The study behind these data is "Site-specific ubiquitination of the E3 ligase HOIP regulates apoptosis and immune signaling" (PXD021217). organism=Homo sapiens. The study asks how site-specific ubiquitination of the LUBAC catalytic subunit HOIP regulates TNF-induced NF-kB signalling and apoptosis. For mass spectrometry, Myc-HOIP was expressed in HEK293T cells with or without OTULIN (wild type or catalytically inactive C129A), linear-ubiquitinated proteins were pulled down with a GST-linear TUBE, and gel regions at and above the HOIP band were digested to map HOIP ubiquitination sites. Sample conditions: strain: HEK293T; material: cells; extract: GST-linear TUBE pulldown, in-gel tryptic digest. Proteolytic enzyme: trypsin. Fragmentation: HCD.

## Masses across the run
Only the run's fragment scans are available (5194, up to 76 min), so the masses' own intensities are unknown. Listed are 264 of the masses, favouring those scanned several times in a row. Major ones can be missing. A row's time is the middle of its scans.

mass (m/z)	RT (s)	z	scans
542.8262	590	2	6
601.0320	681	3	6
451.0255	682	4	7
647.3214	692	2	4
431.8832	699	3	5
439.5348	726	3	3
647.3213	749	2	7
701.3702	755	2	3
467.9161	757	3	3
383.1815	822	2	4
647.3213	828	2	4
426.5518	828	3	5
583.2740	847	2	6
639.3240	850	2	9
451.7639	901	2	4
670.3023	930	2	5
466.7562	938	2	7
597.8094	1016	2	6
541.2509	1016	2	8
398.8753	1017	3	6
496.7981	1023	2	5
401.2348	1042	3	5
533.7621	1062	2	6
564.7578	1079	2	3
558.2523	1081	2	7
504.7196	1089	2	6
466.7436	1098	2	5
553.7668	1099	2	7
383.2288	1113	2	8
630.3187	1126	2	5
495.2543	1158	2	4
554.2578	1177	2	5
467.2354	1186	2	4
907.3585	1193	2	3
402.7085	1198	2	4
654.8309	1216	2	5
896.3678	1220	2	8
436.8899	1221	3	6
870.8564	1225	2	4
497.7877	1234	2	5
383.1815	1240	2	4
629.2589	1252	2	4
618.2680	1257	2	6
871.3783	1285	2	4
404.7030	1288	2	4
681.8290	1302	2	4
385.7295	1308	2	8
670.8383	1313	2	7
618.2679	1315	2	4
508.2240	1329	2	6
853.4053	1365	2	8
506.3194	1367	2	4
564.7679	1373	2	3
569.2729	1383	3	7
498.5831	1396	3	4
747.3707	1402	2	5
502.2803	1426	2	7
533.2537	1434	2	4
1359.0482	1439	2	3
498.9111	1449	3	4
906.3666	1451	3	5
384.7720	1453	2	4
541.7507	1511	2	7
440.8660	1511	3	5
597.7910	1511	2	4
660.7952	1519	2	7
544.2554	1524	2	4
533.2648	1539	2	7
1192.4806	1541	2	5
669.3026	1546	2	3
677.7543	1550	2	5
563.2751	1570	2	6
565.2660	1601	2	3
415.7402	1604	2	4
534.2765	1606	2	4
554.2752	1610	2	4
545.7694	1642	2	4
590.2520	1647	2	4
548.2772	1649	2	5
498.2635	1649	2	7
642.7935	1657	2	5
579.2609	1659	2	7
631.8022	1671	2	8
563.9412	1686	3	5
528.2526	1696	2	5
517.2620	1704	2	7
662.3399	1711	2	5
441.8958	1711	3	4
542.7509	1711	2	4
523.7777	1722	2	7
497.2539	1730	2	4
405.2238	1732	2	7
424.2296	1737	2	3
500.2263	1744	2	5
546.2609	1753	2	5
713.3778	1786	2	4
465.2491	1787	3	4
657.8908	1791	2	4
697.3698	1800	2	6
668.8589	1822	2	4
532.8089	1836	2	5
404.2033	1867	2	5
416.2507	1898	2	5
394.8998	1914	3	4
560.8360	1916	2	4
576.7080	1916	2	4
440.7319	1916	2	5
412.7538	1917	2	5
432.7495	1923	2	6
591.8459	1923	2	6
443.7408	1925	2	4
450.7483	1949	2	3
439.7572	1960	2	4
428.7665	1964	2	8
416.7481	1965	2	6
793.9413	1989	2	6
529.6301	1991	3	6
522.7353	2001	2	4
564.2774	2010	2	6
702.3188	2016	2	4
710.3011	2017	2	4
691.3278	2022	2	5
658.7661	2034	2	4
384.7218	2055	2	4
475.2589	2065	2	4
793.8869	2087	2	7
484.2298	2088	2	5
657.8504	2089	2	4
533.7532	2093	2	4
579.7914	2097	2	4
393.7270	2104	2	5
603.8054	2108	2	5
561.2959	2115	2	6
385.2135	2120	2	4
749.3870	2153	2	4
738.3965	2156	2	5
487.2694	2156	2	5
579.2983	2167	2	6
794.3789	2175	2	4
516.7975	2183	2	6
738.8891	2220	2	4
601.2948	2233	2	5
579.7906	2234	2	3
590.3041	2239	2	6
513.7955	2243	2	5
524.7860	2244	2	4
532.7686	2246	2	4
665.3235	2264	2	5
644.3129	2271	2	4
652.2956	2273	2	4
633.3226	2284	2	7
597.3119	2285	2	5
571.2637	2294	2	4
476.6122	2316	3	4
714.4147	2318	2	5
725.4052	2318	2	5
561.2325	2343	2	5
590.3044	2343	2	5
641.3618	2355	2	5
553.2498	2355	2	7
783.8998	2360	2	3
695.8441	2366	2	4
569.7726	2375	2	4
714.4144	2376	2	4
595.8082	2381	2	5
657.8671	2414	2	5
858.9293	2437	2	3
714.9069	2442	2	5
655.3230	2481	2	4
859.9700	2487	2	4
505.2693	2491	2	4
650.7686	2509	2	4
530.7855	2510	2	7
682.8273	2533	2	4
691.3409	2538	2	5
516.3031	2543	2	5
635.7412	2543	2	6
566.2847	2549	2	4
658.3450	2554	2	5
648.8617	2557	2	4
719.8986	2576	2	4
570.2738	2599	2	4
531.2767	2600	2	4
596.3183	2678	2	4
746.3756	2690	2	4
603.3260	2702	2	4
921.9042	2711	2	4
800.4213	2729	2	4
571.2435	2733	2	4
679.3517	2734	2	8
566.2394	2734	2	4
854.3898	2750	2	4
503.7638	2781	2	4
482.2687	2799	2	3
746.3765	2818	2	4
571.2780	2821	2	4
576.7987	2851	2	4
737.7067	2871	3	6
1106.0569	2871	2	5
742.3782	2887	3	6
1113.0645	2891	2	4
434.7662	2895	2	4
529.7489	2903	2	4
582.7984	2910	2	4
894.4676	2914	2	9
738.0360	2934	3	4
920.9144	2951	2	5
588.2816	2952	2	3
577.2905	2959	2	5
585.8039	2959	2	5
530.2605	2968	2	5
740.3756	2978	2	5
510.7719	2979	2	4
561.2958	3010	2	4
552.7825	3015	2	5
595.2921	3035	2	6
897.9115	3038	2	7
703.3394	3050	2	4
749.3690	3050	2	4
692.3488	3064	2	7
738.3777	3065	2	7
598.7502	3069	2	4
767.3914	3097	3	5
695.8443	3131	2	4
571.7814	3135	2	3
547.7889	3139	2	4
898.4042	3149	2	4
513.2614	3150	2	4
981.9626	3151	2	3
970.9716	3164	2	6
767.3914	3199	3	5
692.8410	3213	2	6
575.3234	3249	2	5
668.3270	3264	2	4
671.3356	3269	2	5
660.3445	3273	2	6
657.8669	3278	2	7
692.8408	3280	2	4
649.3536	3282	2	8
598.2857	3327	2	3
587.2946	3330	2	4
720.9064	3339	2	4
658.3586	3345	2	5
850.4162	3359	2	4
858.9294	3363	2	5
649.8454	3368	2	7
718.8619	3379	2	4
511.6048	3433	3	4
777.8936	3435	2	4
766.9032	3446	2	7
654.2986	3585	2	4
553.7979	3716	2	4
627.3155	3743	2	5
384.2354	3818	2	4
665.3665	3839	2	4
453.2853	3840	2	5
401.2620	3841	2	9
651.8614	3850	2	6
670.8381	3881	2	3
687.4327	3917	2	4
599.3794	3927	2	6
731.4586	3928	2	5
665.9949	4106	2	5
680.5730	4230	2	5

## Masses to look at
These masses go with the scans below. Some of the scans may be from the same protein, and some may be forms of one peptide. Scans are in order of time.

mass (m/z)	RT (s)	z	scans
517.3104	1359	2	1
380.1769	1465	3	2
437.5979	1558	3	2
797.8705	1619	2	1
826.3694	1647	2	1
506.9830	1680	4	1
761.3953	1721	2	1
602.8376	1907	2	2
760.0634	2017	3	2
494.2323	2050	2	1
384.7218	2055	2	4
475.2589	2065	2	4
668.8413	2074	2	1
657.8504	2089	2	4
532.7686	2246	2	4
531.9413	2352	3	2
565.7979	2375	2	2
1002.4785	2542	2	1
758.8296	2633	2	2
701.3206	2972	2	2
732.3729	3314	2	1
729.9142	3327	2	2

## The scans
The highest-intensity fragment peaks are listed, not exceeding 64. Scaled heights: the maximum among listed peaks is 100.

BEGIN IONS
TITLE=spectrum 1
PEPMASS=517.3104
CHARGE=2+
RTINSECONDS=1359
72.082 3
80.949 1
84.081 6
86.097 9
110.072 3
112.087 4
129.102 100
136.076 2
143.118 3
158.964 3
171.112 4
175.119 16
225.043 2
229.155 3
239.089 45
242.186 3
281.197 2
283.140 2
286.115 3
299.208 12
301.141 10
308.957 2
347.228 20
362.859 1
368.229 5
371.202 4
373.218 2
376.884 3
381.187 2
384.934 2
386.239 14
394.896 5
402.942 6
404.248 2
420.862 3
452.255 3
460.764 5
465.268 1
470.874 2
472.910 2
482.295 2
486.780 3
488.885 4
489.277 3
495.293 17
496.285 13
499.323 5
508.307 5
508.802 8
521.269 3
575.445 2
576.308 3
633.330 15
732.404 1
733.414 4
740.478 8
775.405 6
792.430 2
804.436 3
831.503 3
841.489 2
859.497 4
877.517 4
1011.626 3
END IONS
Candidate peptides: unidentified

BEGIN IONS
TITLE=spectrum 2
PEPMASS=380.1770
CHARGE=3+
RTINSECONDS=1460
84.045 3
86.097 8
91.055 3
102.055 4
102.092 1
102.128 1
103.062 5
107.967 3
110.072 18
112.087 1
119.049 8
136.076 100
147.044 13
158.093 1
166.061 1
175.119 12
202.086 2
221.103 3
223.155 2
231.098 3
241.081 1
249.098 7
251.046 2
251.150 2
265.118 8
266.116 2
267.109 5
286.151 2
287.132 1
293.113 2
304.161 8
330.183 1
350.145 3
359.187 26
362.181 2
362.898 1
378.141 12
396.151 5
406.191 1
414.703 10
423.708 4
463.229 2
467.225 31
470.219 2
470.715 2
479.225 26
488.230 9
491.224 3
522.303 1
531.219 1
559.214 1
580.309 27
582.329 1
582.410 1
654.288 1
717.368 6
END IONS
Candidate peptides:
1. YEEHLYER: 0.99
Explained peaks:
Imm-E-H2O: 84.045
Imm-L/I: 86.097
Imm-E: 102.055
Imm-H: 110.072
Imm-R-NH3: 112.087
Imm-Y: 136.076
y1-NH3: 158.093
y1: 175.119
internal-HL-CO: 223.155
internal-EH-H2O: 249.098
internal-HL: 251.150
a2: 265.118
internal-EH: 267.109
y2-H2O: 286.151
y2-NH3: 287.132
b2: 293.113
y2: 304.161
y5++: 359.187
internal-EEH-H2O: 378.141
internal-EEH: 396.151
y6-H2O++: 414.703
y6++: 423.708
y3: 467.225
y7-H2O++: 479.225
y7++: 488.230
a4: 531.219
b4: 559.214
y4: 580.309
b5-H2O: 654.288
y5: 717.368

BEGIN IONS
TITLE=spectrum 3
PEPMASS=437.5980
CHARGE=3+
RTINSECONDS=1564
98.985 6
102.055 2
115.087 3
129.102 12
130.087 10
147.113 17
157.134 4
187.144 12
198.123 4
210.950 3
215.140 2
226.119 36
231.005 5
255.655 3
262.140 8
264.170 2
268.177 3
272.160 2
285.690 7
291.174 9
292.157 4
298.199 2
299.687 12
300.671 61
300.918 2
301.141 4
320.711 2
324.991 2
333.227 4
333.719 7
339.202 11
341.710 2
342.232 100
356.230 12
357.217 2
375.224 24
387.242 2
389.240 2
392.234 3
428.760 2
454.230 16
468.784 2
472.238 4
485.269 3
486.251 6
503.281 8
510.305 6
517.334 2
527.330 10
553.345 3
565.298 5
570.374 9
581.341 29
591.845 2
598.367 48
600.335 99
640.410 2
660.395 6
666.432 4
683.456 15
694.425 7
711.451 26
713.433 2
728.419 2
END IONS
Candidate peptides:
1. KRIEAIPQIDK: 0.99
Explained peaks:
Imm-E: 102.055
y1-H2O: 129.102
y1-NH3: 130.087
y1: 147.113
internal-PQ-CO: 198.123
internal-PQ: 226.119
b4-NH3++: 255.655
y2: 262.140
b4++: 264.170
b2-NH3: 268.177
b5-NH3++: 291.174
y5-NH3++: 292.157
b5++: 299.687
y5++: 300.671
internal-IPQ: 339.202
b6++: 356.230
y6++: 357.217
y3: 375.224
internal-PQID: 454.230
b8++: 468.784
y4-H2O: 485.269
y4-NH3: 486.251
y4: 503.281
b4-NH3: 510.305
b4: 527.330
a5: 570.374
b5-NH3: 581.341
y10++: 591.845
b5: 598.367
y5: 600.335
a6: 683.456
b6-NH3: 694.425
b6: 711.451

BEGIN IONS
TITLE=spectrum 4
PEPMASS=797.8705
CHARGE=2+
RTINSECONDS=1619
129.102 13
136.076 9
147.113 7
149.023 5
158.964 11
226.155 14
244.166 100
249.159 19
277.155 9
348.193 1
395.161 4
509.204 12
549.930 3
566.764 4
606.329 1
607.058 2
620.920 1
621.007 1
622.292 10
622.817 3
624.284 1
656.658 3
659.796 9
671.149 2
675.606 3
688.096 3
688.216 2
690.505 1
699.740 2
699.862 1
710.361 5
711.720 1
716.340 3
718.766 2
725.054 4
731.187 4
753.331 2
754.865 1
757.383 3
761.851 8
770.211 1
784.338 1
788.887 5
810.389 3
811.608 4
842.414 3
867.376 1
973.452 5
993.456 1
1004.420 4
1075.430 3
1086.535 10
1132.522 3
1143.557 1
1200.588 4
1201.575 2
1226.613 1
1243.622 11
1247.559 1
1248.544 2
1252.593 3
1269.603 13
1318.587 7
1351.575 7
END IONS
Candidate peptides:
1. YIADKHNMLGGC[+47.9847]PK: 0.40
2. another sequence or form: 0.60
Explained peaks:
y1-H2O: 129.102
Imm-Y: 136.076
y1: 147.113
y2-H2O: 226.155
y2: 244.166
a2: 249.159
b2: 277.155
b3: 348.193
y3: 395.161
y5: 509.204
y10++: 566.764
y6: 622.292
y11++: 624.284
y12++: 659.796
b6-H2O: 710.361
y13++: 716.340
y7: 753.331
b7: 842.414
y8: 867.376
b8: 973.452
y9: 1004.420
b9: 1086.535
y10: 1132.522
b10: 1143.557
b11: 1200.588
y11: 1247.559
y12: 1318.587
b12: 1351.575

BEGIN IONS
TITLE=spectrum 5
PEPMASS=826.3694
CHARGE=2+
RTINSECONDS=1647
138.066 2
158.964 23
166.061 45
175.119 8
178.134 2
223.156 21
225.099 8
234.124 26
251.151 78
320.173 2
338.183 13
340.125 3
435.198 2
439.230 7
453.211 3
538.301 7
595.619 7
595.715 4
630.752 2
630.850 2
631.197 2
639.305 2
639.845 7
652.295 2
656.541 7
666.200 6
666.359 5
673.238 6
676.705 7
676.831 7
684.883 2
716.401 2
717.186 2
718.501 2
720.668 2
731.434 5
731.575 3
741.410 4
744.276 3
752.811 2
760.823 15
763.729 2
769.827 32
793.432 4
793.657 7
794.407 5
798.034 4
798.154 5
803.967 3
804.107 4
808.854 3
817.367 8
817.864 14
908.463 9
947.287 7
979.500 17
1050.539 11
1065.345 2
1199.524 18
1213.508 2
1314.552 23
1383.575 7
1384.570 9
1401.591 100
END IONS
Candidate peptides:
1. IHSDC[+45.9877]AANQQVTYR: 0.90
Explained peaks:
y1: 175.119
a2: 223.156
internal-HS: 225.099
b2: 251.151
b3-H2O: 320.173
b3: 338.183
internal-HSD: 340.125
b4-H2O: 435.198
y3: 439.230
b4: 453.211
y4: 538.301
y5: 666.359
b6: 673.238
b7: 744.276
y13-H2O++: 760.823
y13++: 769.827
y6: 794.407
parent-H2O++: 817.367
parent-NH3++: 817.864
y7: 908.463
y8: 979.500
y9: 1050.539
y10: 1199.524
b11: 1213.508
b12: 1314.552
y12-H2O: 1383.575
y12-NH3: 1384.570
y12: 1401.591

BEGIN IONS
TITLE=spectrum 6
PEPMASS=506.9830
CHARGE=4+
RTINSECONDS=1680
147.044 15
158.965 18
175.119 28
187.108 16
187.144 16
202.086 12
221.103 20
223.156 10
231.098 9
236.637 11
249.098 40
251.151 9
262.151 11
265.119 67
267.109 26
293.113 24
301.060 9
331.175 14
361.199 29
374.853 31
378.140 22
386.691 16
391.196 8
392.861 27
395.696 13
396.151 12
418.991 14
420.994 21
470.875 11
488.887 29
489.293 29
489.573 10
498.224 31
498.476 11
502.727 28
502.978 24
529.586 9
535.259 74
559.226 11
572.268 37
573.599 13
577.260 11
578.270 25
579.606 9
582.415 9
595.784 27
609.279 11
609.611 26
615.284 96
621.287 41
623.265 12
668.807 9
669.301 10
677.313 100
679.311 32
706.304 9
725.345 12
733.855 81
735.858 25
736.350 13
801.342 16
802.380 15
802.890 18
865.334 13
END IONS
Relative to scan 2, this peptide measures about 886.39 Da heavier. Recurring here: that scan's b2 and y1. Moved by the same mass, divided by the ion's charge: scan 2's y5++ to 802.380 (y12++ here).
Candidate peptides:
1. YEEHLYERDEGDKWR: 0.99
Explained peaks:
y1: 175.119
internal-HL-CO: 223.156
y3-NH3++: 236.637
internal-EH-H2O: 249.098
internal-HL: 251.151
a2: 265.119
internal-EH: 267.109
b2: 293.113
y5++: 331.175
y2: 361.199
internal-EEH-H2O: 378.140
y6-H2O++: 386.691
y6++: 395.696
internal-EEH: 396.151
y3: 489.293
y11+++: 489.573
parent-NH3++++: 502.727
parent-NH3++++ iso1: 502.978
y12+++: 535.259
y13+++: 578.270
y9++: 595.784
y14+++: 621.287
y10++: 677.313
y11-NH3++: 725.345
y11++: 733.855
y12++: 802.380

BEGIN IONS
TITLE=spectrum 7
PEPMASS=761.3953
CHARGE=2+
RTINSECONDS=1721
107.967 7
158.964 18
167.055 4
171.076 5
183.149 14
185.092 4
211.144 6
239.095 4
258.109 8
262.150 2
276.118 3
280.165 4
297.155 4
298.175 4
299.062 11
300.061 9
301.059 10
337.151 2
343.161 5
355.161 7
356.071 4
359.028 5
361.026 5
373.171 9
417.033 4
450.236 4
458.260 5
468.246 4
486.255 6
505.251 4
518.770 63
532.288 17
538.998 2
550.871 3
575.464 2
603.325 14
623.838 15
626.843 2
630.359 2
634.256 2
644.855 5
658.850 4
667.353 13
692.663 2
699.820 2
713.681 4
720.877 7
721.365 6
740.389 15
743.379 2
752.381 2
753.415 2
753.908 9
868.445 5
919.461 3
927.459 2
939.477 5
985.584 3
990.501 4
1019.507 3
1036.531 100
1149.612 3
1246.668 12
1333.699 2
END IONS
Candidate peptides:
1. TSSPIPAQHAPRPY: 0.99
Explained peaks:
b2-H2O: 171.076
internal-PI-CO: 183.149
internal-SP: 185.092
internal-PI: 211.144
b3-H2O: 258.109
b3: 276.118
internal-SPI-H2O: 280.165
internal-PAQ: 297.155
internal-SPI: 298.175
b4-H2O: 355.161
b4: 373.171
a5: 458.260
b5-H2O: 468.246
b5: 486.255
internal-PAQHA: 505.251
y9++: 518.770
y4: 532.288
y5: 603.325
y11++: 623.838
y12++: 667.353
y6: 740.389
parent-H2O++: 752.381
y7: 868.445
b9: 919.461
y8: 939.477
b10: 990.501
y9-NH3: 1019.507
y9: 1036.531
y10: 1149.612
y11: 1246.668
y12: 1333.699

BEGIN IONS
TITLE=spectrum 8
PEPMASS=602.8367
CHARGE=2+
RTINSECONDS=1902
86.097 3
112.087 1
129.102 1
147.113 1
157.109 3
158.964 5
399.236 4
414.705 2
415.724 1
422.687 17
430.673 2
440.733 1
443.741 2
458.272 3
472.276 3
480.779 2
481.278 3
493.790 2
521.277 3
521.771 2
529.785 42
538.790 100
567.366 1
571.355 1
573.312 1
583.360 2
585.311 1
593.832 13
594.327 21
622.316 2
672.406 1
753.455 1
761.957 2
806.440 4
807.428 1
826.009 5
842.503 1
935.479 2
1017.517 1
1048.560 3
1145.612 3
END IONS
Candidate peptides: no reliable match

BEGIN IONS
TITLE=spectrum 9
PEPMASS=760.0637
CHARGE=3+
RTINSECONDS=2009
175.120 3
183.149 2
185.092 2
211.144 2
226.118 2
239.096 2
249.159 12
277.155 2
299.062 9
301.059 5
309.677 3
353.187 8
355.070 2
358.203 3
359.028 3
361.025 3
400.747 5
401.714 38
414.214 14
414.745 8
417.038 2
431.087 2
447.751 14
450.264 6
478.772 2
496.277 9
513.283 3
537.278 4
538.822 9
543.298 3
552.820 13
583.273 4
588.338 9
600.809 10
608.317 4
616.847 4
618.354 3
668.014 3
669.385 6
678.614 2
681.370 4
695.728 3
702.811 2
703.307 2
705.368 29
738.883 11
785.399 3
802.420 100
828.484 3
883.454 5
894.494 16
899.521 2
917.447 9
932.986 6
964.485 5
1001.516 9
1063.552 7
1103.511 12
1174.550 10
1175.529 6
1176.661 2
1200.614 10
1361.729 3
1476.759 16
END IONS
Candidate peptides:
1. YLHVRPQPLAGEDPPAYQAR: 0.99
Explained peaks:
y1: 175.120
internal-PL-CO: 183.149
internal-PL: 211.144
internal-PQ: 226.118
a2: 249.159
b2: 277.155
y6++: 353.187
y7++: 401.714
b3: 414.214
b7++: 447.751
b8++: 496.277
b4: 513.283
y4: 537.278
b9++: 552.820
internal-PLAGED: 583.273
b10++: 588.338
y5: 608.317
b11++: 616.847
y18+++: 668.014
b5: 669.385
b12++: 681.370
y6: 705.368
b13++: 738.883
y7-NH3: 785.399
y7: 802.420
y16++: 883.454
b7: 894.494
y8: 917.447
y17++: 932.986
y18++: 1001.516
y10: 1103.511
y11: 1174.550
b12: 1361.729
b13: 1476.759

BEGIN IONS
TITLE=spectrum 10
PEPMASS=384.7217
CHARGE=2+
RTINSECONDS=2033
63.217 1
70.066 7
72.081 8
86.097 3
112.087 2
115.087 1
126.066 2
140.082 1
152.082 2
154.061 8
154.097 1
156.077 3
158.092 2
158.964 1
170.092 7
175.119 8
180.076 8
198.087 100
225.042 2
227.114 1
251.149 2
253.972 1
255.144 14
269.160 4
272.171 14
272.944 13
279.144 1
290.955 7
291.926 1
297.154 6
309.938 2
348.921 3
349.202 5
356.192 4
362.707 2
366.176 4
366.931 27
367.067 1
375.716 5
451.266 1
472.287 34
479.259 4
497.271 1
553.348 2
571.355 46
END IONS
Candidate peptides:
1. APQSIPR: 0.80
2. another sequence or form: 0.20
Explained peaks:
Imm-P: 70.066
Imm-L/I: 86.097
Imm-R-NH3: 112.087
y1-NH3: 158.092
y1: 175.119
y2-NH3: 255.144
a3: 269.160
y2: 272.171
b3-H2O: 279.144
b3: 297.154
y6++: 349.202
b4-H2O: 366.176
parent-H2O++: 375.716
y4: 472.287
b5-H2O: 479.259
b5: 497.271

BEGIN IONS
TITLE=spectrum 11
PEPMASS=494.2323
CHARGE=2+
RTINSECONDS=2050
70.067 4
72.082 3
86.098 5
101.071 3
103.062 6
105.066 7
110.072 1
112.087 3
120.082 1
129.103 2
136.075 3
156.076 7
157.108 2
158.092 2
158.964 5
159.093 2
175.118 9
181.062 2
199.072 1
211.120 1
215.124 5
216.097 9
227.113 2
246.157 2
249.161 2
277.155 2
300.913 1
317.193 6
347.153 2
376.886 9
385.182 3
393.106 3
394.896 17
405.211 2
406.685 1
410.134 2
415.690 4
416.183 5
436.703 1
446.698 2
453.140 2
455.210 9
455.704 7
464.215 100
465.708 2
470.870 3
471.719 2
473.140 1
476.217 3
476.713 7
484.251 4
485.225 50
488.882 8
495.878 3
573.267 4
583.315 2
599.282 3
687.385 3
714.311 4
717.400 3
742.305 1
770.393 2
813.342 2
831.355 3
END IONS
Candidate peptides:
1. YLQLDAAR and a calcium ion in place of two protons (+37.947 Da), position not fixed by the fragments: 0.45
2. another sequence or form: 0.55
Explained peaks:
Imm-L/I: 86.098
Imm-Q: 101.071
Imm-R-NH3: 112.087
Imm-Y: 136.075
y1-H2O: 157.108
y1-NH3: 158.092
y1: 175.118
y2: 246.157
a2: 249.161
b2: 277.155
y3: 317.193
y6-H2O++: 347.153
b3: 405.211
y4-NH3: 453.140
parent-H2O++: 485.225
a6: 714.311
b6: 742.305
b7: 813.342

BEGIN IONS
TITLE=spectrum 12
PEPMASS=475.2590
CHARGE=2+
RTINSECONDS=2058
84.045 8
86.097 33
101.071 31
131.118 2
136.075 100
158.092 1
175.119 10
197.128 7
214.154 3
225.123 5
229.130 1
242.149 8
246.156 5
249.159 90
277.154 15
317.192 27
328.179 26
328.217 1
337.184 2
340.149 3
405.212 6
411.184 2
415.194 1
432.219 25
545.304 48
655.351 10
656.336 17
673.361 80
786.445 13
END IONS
Candidate peptides:
1. YLQLDAAR: 0.99
Explained peaks:
Imm-Q-NH3: 84.045
Imm-L/I: 86.097
Imm-Q: 101.071
Imm-Y: 136.075
y1-NH3: 158.092
y1: 175.119
internal-LQ-CO: 214.154
y2-NH3: 229.130
internal-LQ: 242.149
y2: 246.156
a2: 249.159
b2: 277.154
y3: 317.192
y6-H2O++: 328.179
y6++: 337.184
b3: 405.212
y4-NH3: 415.194
y4: 432.219
y5: 545.304
y6-H2O: 655.351
y6-NH3: 656.336
y6: 673.361
y7: 786.445

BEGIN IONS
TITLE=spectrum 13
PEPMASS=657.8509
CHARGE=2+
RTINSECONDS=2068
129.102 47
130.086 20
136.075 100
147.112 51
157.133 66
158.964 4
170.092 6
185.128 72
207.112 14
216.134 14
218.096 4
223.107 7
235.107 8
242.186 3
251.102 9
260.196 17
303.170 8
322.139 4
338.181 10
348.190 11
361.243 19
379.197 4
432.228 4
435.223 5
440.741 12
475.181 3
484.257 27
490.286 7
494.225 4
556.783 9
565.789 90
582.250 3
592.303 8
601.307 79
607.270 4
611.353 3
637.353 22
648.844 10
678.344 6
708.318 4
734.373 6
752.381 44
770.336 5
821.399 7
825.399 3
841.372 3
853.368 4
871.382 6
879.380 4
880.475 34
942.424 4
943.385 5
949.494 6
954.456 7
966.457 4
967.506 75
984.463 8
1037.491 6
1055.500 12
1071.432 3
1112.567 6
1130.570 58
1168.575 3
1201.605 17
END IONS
Candidate peptides:
1. IAYSKDFETLK: 0.99
Explained peaks:
y1-H2O: 129.102
y1-NH3: 130.086
Imm-Y: 136.075
y1: 147.112
a2: 157.133
b2: 185.128
internal-AY-CO: 207.112
internal-SK: 216.134
internal-YS-CO: 223.107
internal-AY: 235.107
y2-H2O: 242.186
internal-YS: 251.102
y2: 260.196
internal-AYS: 322.139
b3: 348.190
y3: 361.243
internal-YSK: 379.197
y7-NH3++: 432.228
b4: 435.223
y7++: 440.741
y8++: 484.257
y4: 490.286
internal-YSKD: 494.225
y9-H2O++: 556.783
y9++: 565.789
y10-H2O++: 592.303
y10++: 601.307
y5: 637.353
parent-H2O++: 648.844
b6: 678.344
y6-H2O: 734.373
y6: 752.381
y7: 880.475
y8-H2O: 949.494
b8: 954.456
y8: 967.506
b9-H2O: 1037.491
b9: 1055.500
y9-H2O: 1112.567
y9: 1130.570
b10: 1168.575
y10: 1201.605

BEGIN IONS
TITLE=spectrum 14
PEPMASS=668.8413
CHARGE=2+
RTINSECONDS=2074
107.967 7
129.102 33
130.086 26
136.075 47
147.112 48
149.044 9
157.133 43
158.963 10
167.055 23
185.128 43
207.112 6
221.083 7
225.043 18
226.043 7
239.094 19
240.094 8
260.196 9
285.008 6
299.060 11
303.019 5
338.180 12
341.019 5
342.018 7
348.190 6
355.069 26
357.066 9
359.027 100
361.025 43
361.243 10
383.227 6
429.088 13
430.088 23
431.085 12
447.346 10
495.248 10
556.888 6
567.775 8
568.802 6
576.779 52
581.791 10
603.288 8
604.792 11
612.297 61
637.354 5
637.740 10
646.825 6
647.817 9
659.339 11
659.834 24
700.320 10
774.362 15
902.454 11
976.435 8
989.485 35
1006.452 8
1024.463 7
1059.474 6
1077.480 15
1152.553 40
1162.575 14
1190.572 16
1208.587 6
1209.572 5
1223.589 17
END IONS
Compared with scan 13, the neutral mass is about 21.98 Da heavier. Shared peaks include that scan's b2, b3, y1, y2, y3 and y5. Moved by the same mass: scan 13's b6 to 700.320, b8 to 976.435, b9 to 1077.480, b10 to 1190.572, y6 to 774.362.
Candidate peptides:
1. IAYSKDFETLK plus a sodium ion in place of a proton (+21.982 Da), site not determined: 0.90
Explained peaks:
y1-H2O: 129.102
y1-NH3: 130.086
Imm-Y: 136.075
y1: 147.112
a2: 157.133
b2: 185.128
y2: 260.196
b3: 348.190
y3: 361.243
y8++: 495.248
y9-H2O++: 567.775
y9++: 576.779
y10-H2O++: 603.288
y10++: 612.297
y5: 637.354
parent-H2O++: 659.834
b6: 700.320
y6: 774.362
y7: 902.454
b8: 976.435
y8: 989.485
b9-H2O: 1059.474
b9: 1077.480
y9: 1152.553
a10: 1162.575
b10: 1190.572
y10: 1223.589

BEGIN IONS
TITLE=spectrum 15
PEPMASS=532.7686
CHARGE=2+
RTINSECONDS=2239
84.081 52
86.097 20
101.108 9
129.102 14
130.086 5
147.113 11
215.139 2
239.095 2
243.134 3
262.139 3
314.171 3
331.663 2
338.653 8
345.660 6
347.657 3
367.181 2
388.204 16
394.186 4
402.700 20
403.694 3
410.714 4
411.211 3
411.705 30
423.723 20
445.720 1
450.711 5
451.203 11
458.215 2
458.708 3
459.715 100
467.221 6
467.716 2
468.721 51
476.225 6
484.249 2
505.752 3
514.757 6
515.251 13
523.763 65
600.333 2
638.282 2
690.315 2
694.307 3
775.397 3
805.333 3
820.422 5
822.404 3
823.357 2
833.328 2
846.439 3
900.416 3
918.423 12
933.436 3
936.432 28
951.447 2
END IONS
Candidate peptides: no reliable match

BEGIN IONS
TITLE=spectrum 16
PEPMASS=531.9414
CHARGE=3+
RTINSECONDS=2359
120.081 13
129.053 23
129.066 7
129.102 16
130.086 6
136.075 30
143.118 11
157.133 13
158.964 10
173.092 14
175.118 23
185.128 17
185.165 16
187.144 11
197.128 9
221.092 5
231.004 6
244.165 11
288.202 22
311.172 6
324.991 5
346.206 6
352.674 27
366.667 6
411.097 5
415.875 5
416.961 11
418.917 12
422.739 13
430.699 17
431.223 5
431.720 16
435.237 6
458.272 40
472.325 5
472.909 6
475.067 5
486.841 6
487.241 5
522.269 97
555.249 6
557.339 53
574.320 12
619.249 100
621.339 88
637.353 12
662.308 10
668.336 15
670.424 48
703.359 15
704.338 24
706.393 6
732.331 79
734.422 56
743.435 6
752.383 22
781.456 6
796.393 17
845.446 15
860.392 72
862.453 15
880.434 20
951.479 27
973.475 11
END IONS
Candidate peptides:
1. M[Oxidation]REEGLQLVSM[Oxidation]IR: 0.99
Explained peaks:
y1: 175.118
y2: 288.202
y5++: 311.172
b6++: 366.667
y7-H2O++: 422.739
b7++: 430.699
y3: 435.237
y4-CH4SO: 458.272
b8++: 487.241
y4: 522.269
b5-CH4SO: 555.249
y5-CH4SO: 557.339
b5: 619.249
y5: 621.339
b6-CH4SO: 668.336
y6-CH4SO: 670.424
a6: 704.338
b6: 732.331
y6: 734.422
b7-CH4SO: 796.393
y7-NH3: 845.446
b7: 860.392
b8: 973.475

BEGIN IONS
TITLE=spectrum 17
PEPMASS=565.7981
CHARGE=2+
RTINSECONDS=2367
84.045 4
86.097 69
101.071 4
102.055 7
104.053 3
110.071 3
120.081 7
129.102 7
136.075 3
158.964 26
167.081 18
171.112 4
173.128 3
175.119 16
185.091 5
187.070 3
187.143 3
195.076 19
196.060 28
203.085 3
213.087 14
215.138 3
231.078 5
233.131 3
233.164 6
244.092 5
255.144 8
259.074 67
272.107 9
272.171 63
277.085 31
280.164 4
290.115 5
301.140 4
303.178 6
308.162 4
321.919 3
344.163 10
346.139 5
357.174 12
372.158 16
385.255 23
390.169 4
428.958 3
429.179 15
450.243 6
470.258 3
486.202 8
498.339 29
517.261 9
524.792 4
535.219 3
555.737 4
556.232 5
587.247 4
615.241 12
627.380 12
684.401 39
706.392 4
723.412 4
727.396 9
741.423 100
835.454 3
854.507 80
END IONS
Candidate peptides:
1. EM[Oxidation]LGGEIIPR: 0.99
Explained peaks:
Imm-E-H2O: 84.045
Imm-L/I: 86.097
a1: 102.055
Imm-M: 104.053
internal-LG: 171.112
y1: 175.119
internal-GE: 187.070
b2-CH4SO: 213.087
internal-GGE: 244.092
y2-NH3: 255.144
b2-H2O: 259.074
y2: 272.171
b2: 277.085
internal-LGGE: 357.174
b3-H2O: 372.158
y3: 385.255
b3: 390.169
b4-H2O: 429.179
b5-H2O: 486.202
y4: 498.339
b6-H2O: 615.241
y5: 627.380
y6: 684.401
y7-H2O: 723.412
y7: 741.423
y8: 854.507

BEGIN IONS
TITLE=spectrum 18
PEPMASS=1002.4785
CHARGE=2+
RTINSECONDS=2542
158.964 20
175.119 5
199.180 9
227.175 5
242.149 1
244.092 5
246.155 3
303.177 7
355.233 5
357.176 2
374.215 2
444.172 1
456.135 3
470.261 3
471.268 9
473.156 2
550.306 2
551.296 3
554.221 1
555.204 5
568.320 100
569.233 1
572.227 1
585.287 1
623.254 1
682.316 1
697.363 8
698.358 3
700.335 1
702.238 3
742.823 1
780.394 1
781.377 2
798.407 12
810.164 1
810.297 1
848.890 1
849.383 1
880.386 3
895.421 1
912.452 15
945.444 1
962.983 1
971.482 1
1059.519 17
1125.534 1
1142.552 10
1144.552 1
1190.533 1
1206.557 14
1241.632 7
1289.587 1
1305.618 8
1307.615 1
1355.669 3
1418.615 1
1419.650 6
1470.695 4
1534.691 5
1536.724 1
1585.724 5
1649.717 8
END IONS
Candidate peptides:
1. LLQDN[Deamidated]NVM[Oxidation]FNTEPPAGAR: 0.98
Explained peaks:
y1: 175.119
a2: 199.180
b2: 227.175
internal-LQ: 242.149
internal-QD: 244.092
y2: 246.155
y3: 303.177
b3: 355.233
internal-LQD: 357.176
y4: 374.215
internal-DN[Deamidated]NV: 444.172
b4: 470.261
y5: 471.268
y6-NH3: 551.296
y6: 568.320
b5: 585.287
y7: 697.363
b7-H2O: 780.394
b7-NH3: 781.377
b7: 798.407
y16-H2O++: 880.386
y9-NH3: 895.421
y9: 912.452
b8: 945.444
y10: 1059.519
y11-CH4SO: 1142.552
b10: 1206.557
y12-CH4SO: 1241.632
b11-H2O: 1289.587
y12: 1305.618
y13-CH4SO: 1355.669
b12-H2O: 1418.615
y13: 1419.650
y14-CH4SO: 1470.695
y14: 1534.691
y15-CH4SO: 1585.724
y15: 1649.717

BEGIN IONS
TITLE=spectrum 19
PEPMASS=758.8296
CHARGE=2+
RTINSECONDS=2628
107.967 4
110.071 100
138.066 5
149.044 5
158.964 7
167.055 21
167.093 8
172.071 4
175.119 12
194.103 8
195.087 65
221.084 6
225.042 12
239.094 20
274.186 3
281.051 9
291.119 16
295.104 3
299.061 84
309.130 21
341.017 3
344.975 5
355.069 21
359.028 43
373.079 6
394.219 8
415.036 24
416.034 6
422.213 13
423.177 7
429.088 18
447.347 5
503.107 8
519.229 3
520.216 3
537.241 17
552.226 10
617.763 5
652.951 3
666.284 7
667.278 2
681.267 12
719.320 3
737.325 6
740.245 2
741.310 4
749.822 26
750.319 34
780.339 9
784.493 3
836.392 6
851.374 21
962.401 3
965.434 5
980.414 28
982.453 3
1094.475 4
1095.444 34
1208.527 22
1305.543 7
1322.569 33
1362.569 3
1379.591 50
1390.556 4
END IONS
Candidate peptides:
1. HGNLDEAVEEC[+45.9877]VR: 0.90
Explained peaks:
Imm-H: 110.071
a2: 167.093
internal-GN: 172.071
y1: 175.119
b2: 195.087
y2: 274.186
b3-H2O: 291.119
b3: 309.130
a4: 394.219
b4: 422.213
b5-H2O: 519.229
b5-NH3: 520.216
b5: 537.241
y4: 552.226
b6: 666.284
y5: 681.267
b7: 737.325
parent-H2O++: 749.822
parent-NH3++: 750.319
y6: 780.339
b8: 836.392
y7: 851.374
y8-H2O: 962.401
b9: 965.434
y8: 980.414
b10: 1094.475
y9: 1095.444
y10: 1208.527
y11-NH3: 1305.543
y11: 1322.569
y12-NH3: 1362.569
y12: 1379.591

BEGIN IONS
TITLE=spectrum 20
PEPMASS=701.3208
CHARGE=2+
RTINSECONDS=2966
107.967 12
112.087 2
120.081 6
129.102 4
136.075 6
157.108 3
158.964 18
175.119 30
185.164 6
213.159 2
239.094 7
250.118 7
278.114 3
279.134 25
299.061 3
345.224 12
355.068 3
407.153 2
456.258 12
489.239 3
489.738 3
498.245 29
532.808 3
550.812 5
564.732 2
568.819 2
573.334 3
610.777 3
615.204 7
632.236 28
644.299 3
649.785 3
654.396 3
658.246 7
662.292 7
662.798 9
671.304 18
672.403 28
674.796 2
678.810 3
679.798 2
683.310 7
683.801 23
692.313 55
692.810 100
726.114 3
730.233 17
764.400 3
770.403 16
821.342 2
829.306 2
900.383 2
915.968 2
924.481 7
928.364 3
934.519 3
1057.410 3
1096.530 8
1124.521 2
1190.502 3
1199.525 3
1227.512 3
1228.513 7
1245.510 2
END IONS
Candidate peptides: no peptide assigned

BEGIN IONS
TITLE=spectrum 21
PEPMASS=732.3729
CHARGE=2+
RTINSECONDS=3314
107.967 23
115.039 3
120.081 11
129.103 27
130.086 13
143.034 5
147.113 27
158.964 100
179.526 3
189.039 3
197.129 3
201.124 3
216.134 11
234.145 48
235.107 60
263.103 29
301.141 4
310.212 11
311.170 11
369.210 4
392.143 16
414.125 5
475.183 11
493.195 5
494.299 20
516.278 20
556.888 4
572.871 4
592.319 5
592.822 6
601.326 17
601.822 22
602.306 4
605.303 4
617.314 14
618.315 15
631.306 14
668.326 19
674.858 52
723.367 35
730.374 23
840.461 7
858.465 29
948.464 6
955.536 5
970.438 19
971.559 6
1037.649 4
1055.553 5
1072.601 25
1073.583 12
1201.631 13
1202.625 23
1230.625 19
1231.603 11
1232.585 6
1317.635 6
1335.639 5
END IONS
Candidate peptides:
1. DFETLKVDFLSK + a sodium ion in place of a proton (+21.982 Da) (site open): 0.90
Explained peaks:
Imm-F: 120.081
y1-H2O: 129.103
y1-NH3: 130.086
y1: 147.113
internal-LS: 201.124
y2-H2O: 216.134
y2: 234.145
a2: 235.107
b2: 263.103
b3: 392.143
b4-H2O: 475.183
b4: 493.195
y4: 494.299
y10-H2O++: 592.319
y10-NH3++: 592.822
y10++: 601.326
y5: 631.306
y11++: 674.858
parent-H2O++: 723.367
y6: 730.374
y7-H2O: 840.461
y7: 858.465
b8: 970.438
y8: 971.559
y9: 1072.601
y10: 1201.631
b11: 1317.635

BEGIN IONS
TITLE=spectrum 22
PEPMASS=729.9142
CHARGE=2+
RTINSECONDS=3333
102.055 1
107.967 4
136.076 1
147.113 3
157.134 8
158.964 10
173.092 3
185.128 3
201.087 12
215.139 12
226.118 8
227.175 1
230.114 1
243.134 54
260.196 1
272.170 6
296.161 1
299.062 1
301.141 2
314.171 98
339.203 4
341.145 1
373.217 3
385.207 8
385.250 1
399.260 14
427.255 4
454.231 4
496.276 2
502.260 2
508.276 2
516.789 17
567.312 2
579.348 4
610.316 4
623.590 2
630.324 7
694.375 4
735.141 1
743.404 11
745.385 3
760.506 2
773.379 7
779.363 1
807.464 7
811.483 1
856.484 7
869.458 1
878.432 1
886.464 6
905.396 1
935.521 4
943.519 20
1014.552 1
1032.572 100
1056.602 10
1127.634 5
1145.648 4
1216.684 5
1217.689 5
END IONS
Candidate peptides:
1. IEAIPQIDK[Formyl]YLK: 0.90
Explained peaks:
Imm-E: 102.055
Imm-Y: 136.076
y1: 147.113
internal-AI-CO: 157.134
internal-EA-CO: 173.092
internal-AI: 185.128
internal-EA: 201.087
a2: 215.139
internal-PQ: 226.118
b2: 243.134
y2: 260.196
b3-H2O: 296.161
b3: 314.171
internal-IPQ: 339.203
internal-IDK[Formyl]: 385.207
a4: 399.260
b4: 427.255
internal-PQID: 454.231
y8-NH3++: 508.276
y8++: 516.789
y4: 579.348
internal-PQIDK[Formyl]: 610.316
y5: 694.375
internal-PQIDK[Formyl]Y: 773.379
y6: 807.464
y7: 935.521
y8-H2O: 1014.552
y8: 1032.572
y9: 1145.648
y10: 1216.684
y10 iso1: 1217.689

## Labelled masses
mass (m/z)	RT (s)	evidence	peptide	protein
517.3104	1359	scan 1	unlabelled	-
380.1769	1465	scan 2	YEEHLYER	Glutathione S-transferase class-mu 26 kDa isozyme (P08515)
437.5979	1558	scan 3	KRIEAIPQIDK	Glutathione S-transferase class-mu 26 kDa isozyme (P08515)
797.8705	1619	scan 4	YIADKHNMLGGC[+47.9847]PK (only a guess)	Glutathione S-transferase class-mu 26 kDa isozyme (P08515), if the peptide is right
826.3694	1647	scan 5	IHSDC[+45.9877]AANQQVTYR	DSG1, a contaminant
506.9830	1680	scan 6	YEEHLYERDEGDKWR	Glutathione S-transferase class-mu 26 kDa isozyme (P08515)
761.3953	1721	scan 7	TSSPIPAQHAPRPY	RNF31
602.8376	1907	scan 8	unlabelled	-
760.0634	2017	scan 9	YLHVRPQPLAGEDPPAYQAR	RNF31
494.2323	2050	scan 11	YLQLDAAR with a calcium ion in place of two protons (+37.947 Da); the site is not settled (only a guess)	RNF31, if the peptide is right
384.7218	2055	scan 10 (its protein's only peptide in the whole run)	APQSIPR (uncertain)	ATG9A, if the peptide is right (rests on one peptide)
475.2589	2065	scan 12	YLQLDAAR	RNF31
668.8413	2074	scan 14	IAYSKDFETLK, carrying a sodium ion in place of a proton (+21.982 Da) at an undetermined site	Glutathione S-transferase class-mu 26 kDa isozyme (P08515)
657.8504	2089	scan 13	IAYSKDFETLK	Glutathione S-transferase class-mu 26 kDa isozyme (P08515)
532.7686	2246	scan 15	unlabelled	-
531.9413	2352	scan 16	M[Oxidation]REEGLQLVSM[Oxidation]IR	RNF31
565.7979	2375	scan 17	EM[Oxidation]LGGEIIPR	DDB1
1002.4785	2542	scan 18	LLQDN[Deamidated]NVM[Oxidation]FNTEPPAGAR	RNF31
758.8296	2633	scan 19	HGNLDEAVEEC[+45.9877]VR	RNF31
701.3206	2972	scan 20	unlabelled	-
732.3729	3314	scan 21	DFETLKVDFLSK plus a sodium ion in place of a proton (+21.982 Da), site not determined	Glutathione S-transferase class-mu 26 kDa isozyme (P08515)
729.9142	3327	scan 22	IEAIPQIDK[Formyl]YLK	Glutathione S-transferase class-mu 26 kDa isozyme (P08515)

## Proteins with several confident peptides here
- Scans 2, 3, 6, 13, 14, 21 and 22: 6 peptides of Glutathione S-transferase class-mu 26 kDa isozyme (P08515, Schistosoma japonicum). These scans cover residues 28-42, 109-125 and 181-194 of its 218 residues. Scan 4 may belong here too.
- Scans 7, 9, 12, 16, 18 and 19: 6 peptides of E3 ubiquitin-protein ligase RNF31 (RNF31, Q96EP0). These scans cover residues 48-55, 435-448, 484-496, 562-574, 945-962 and 1033-1052 of its 1072 residues. Scan 11 may belong here too.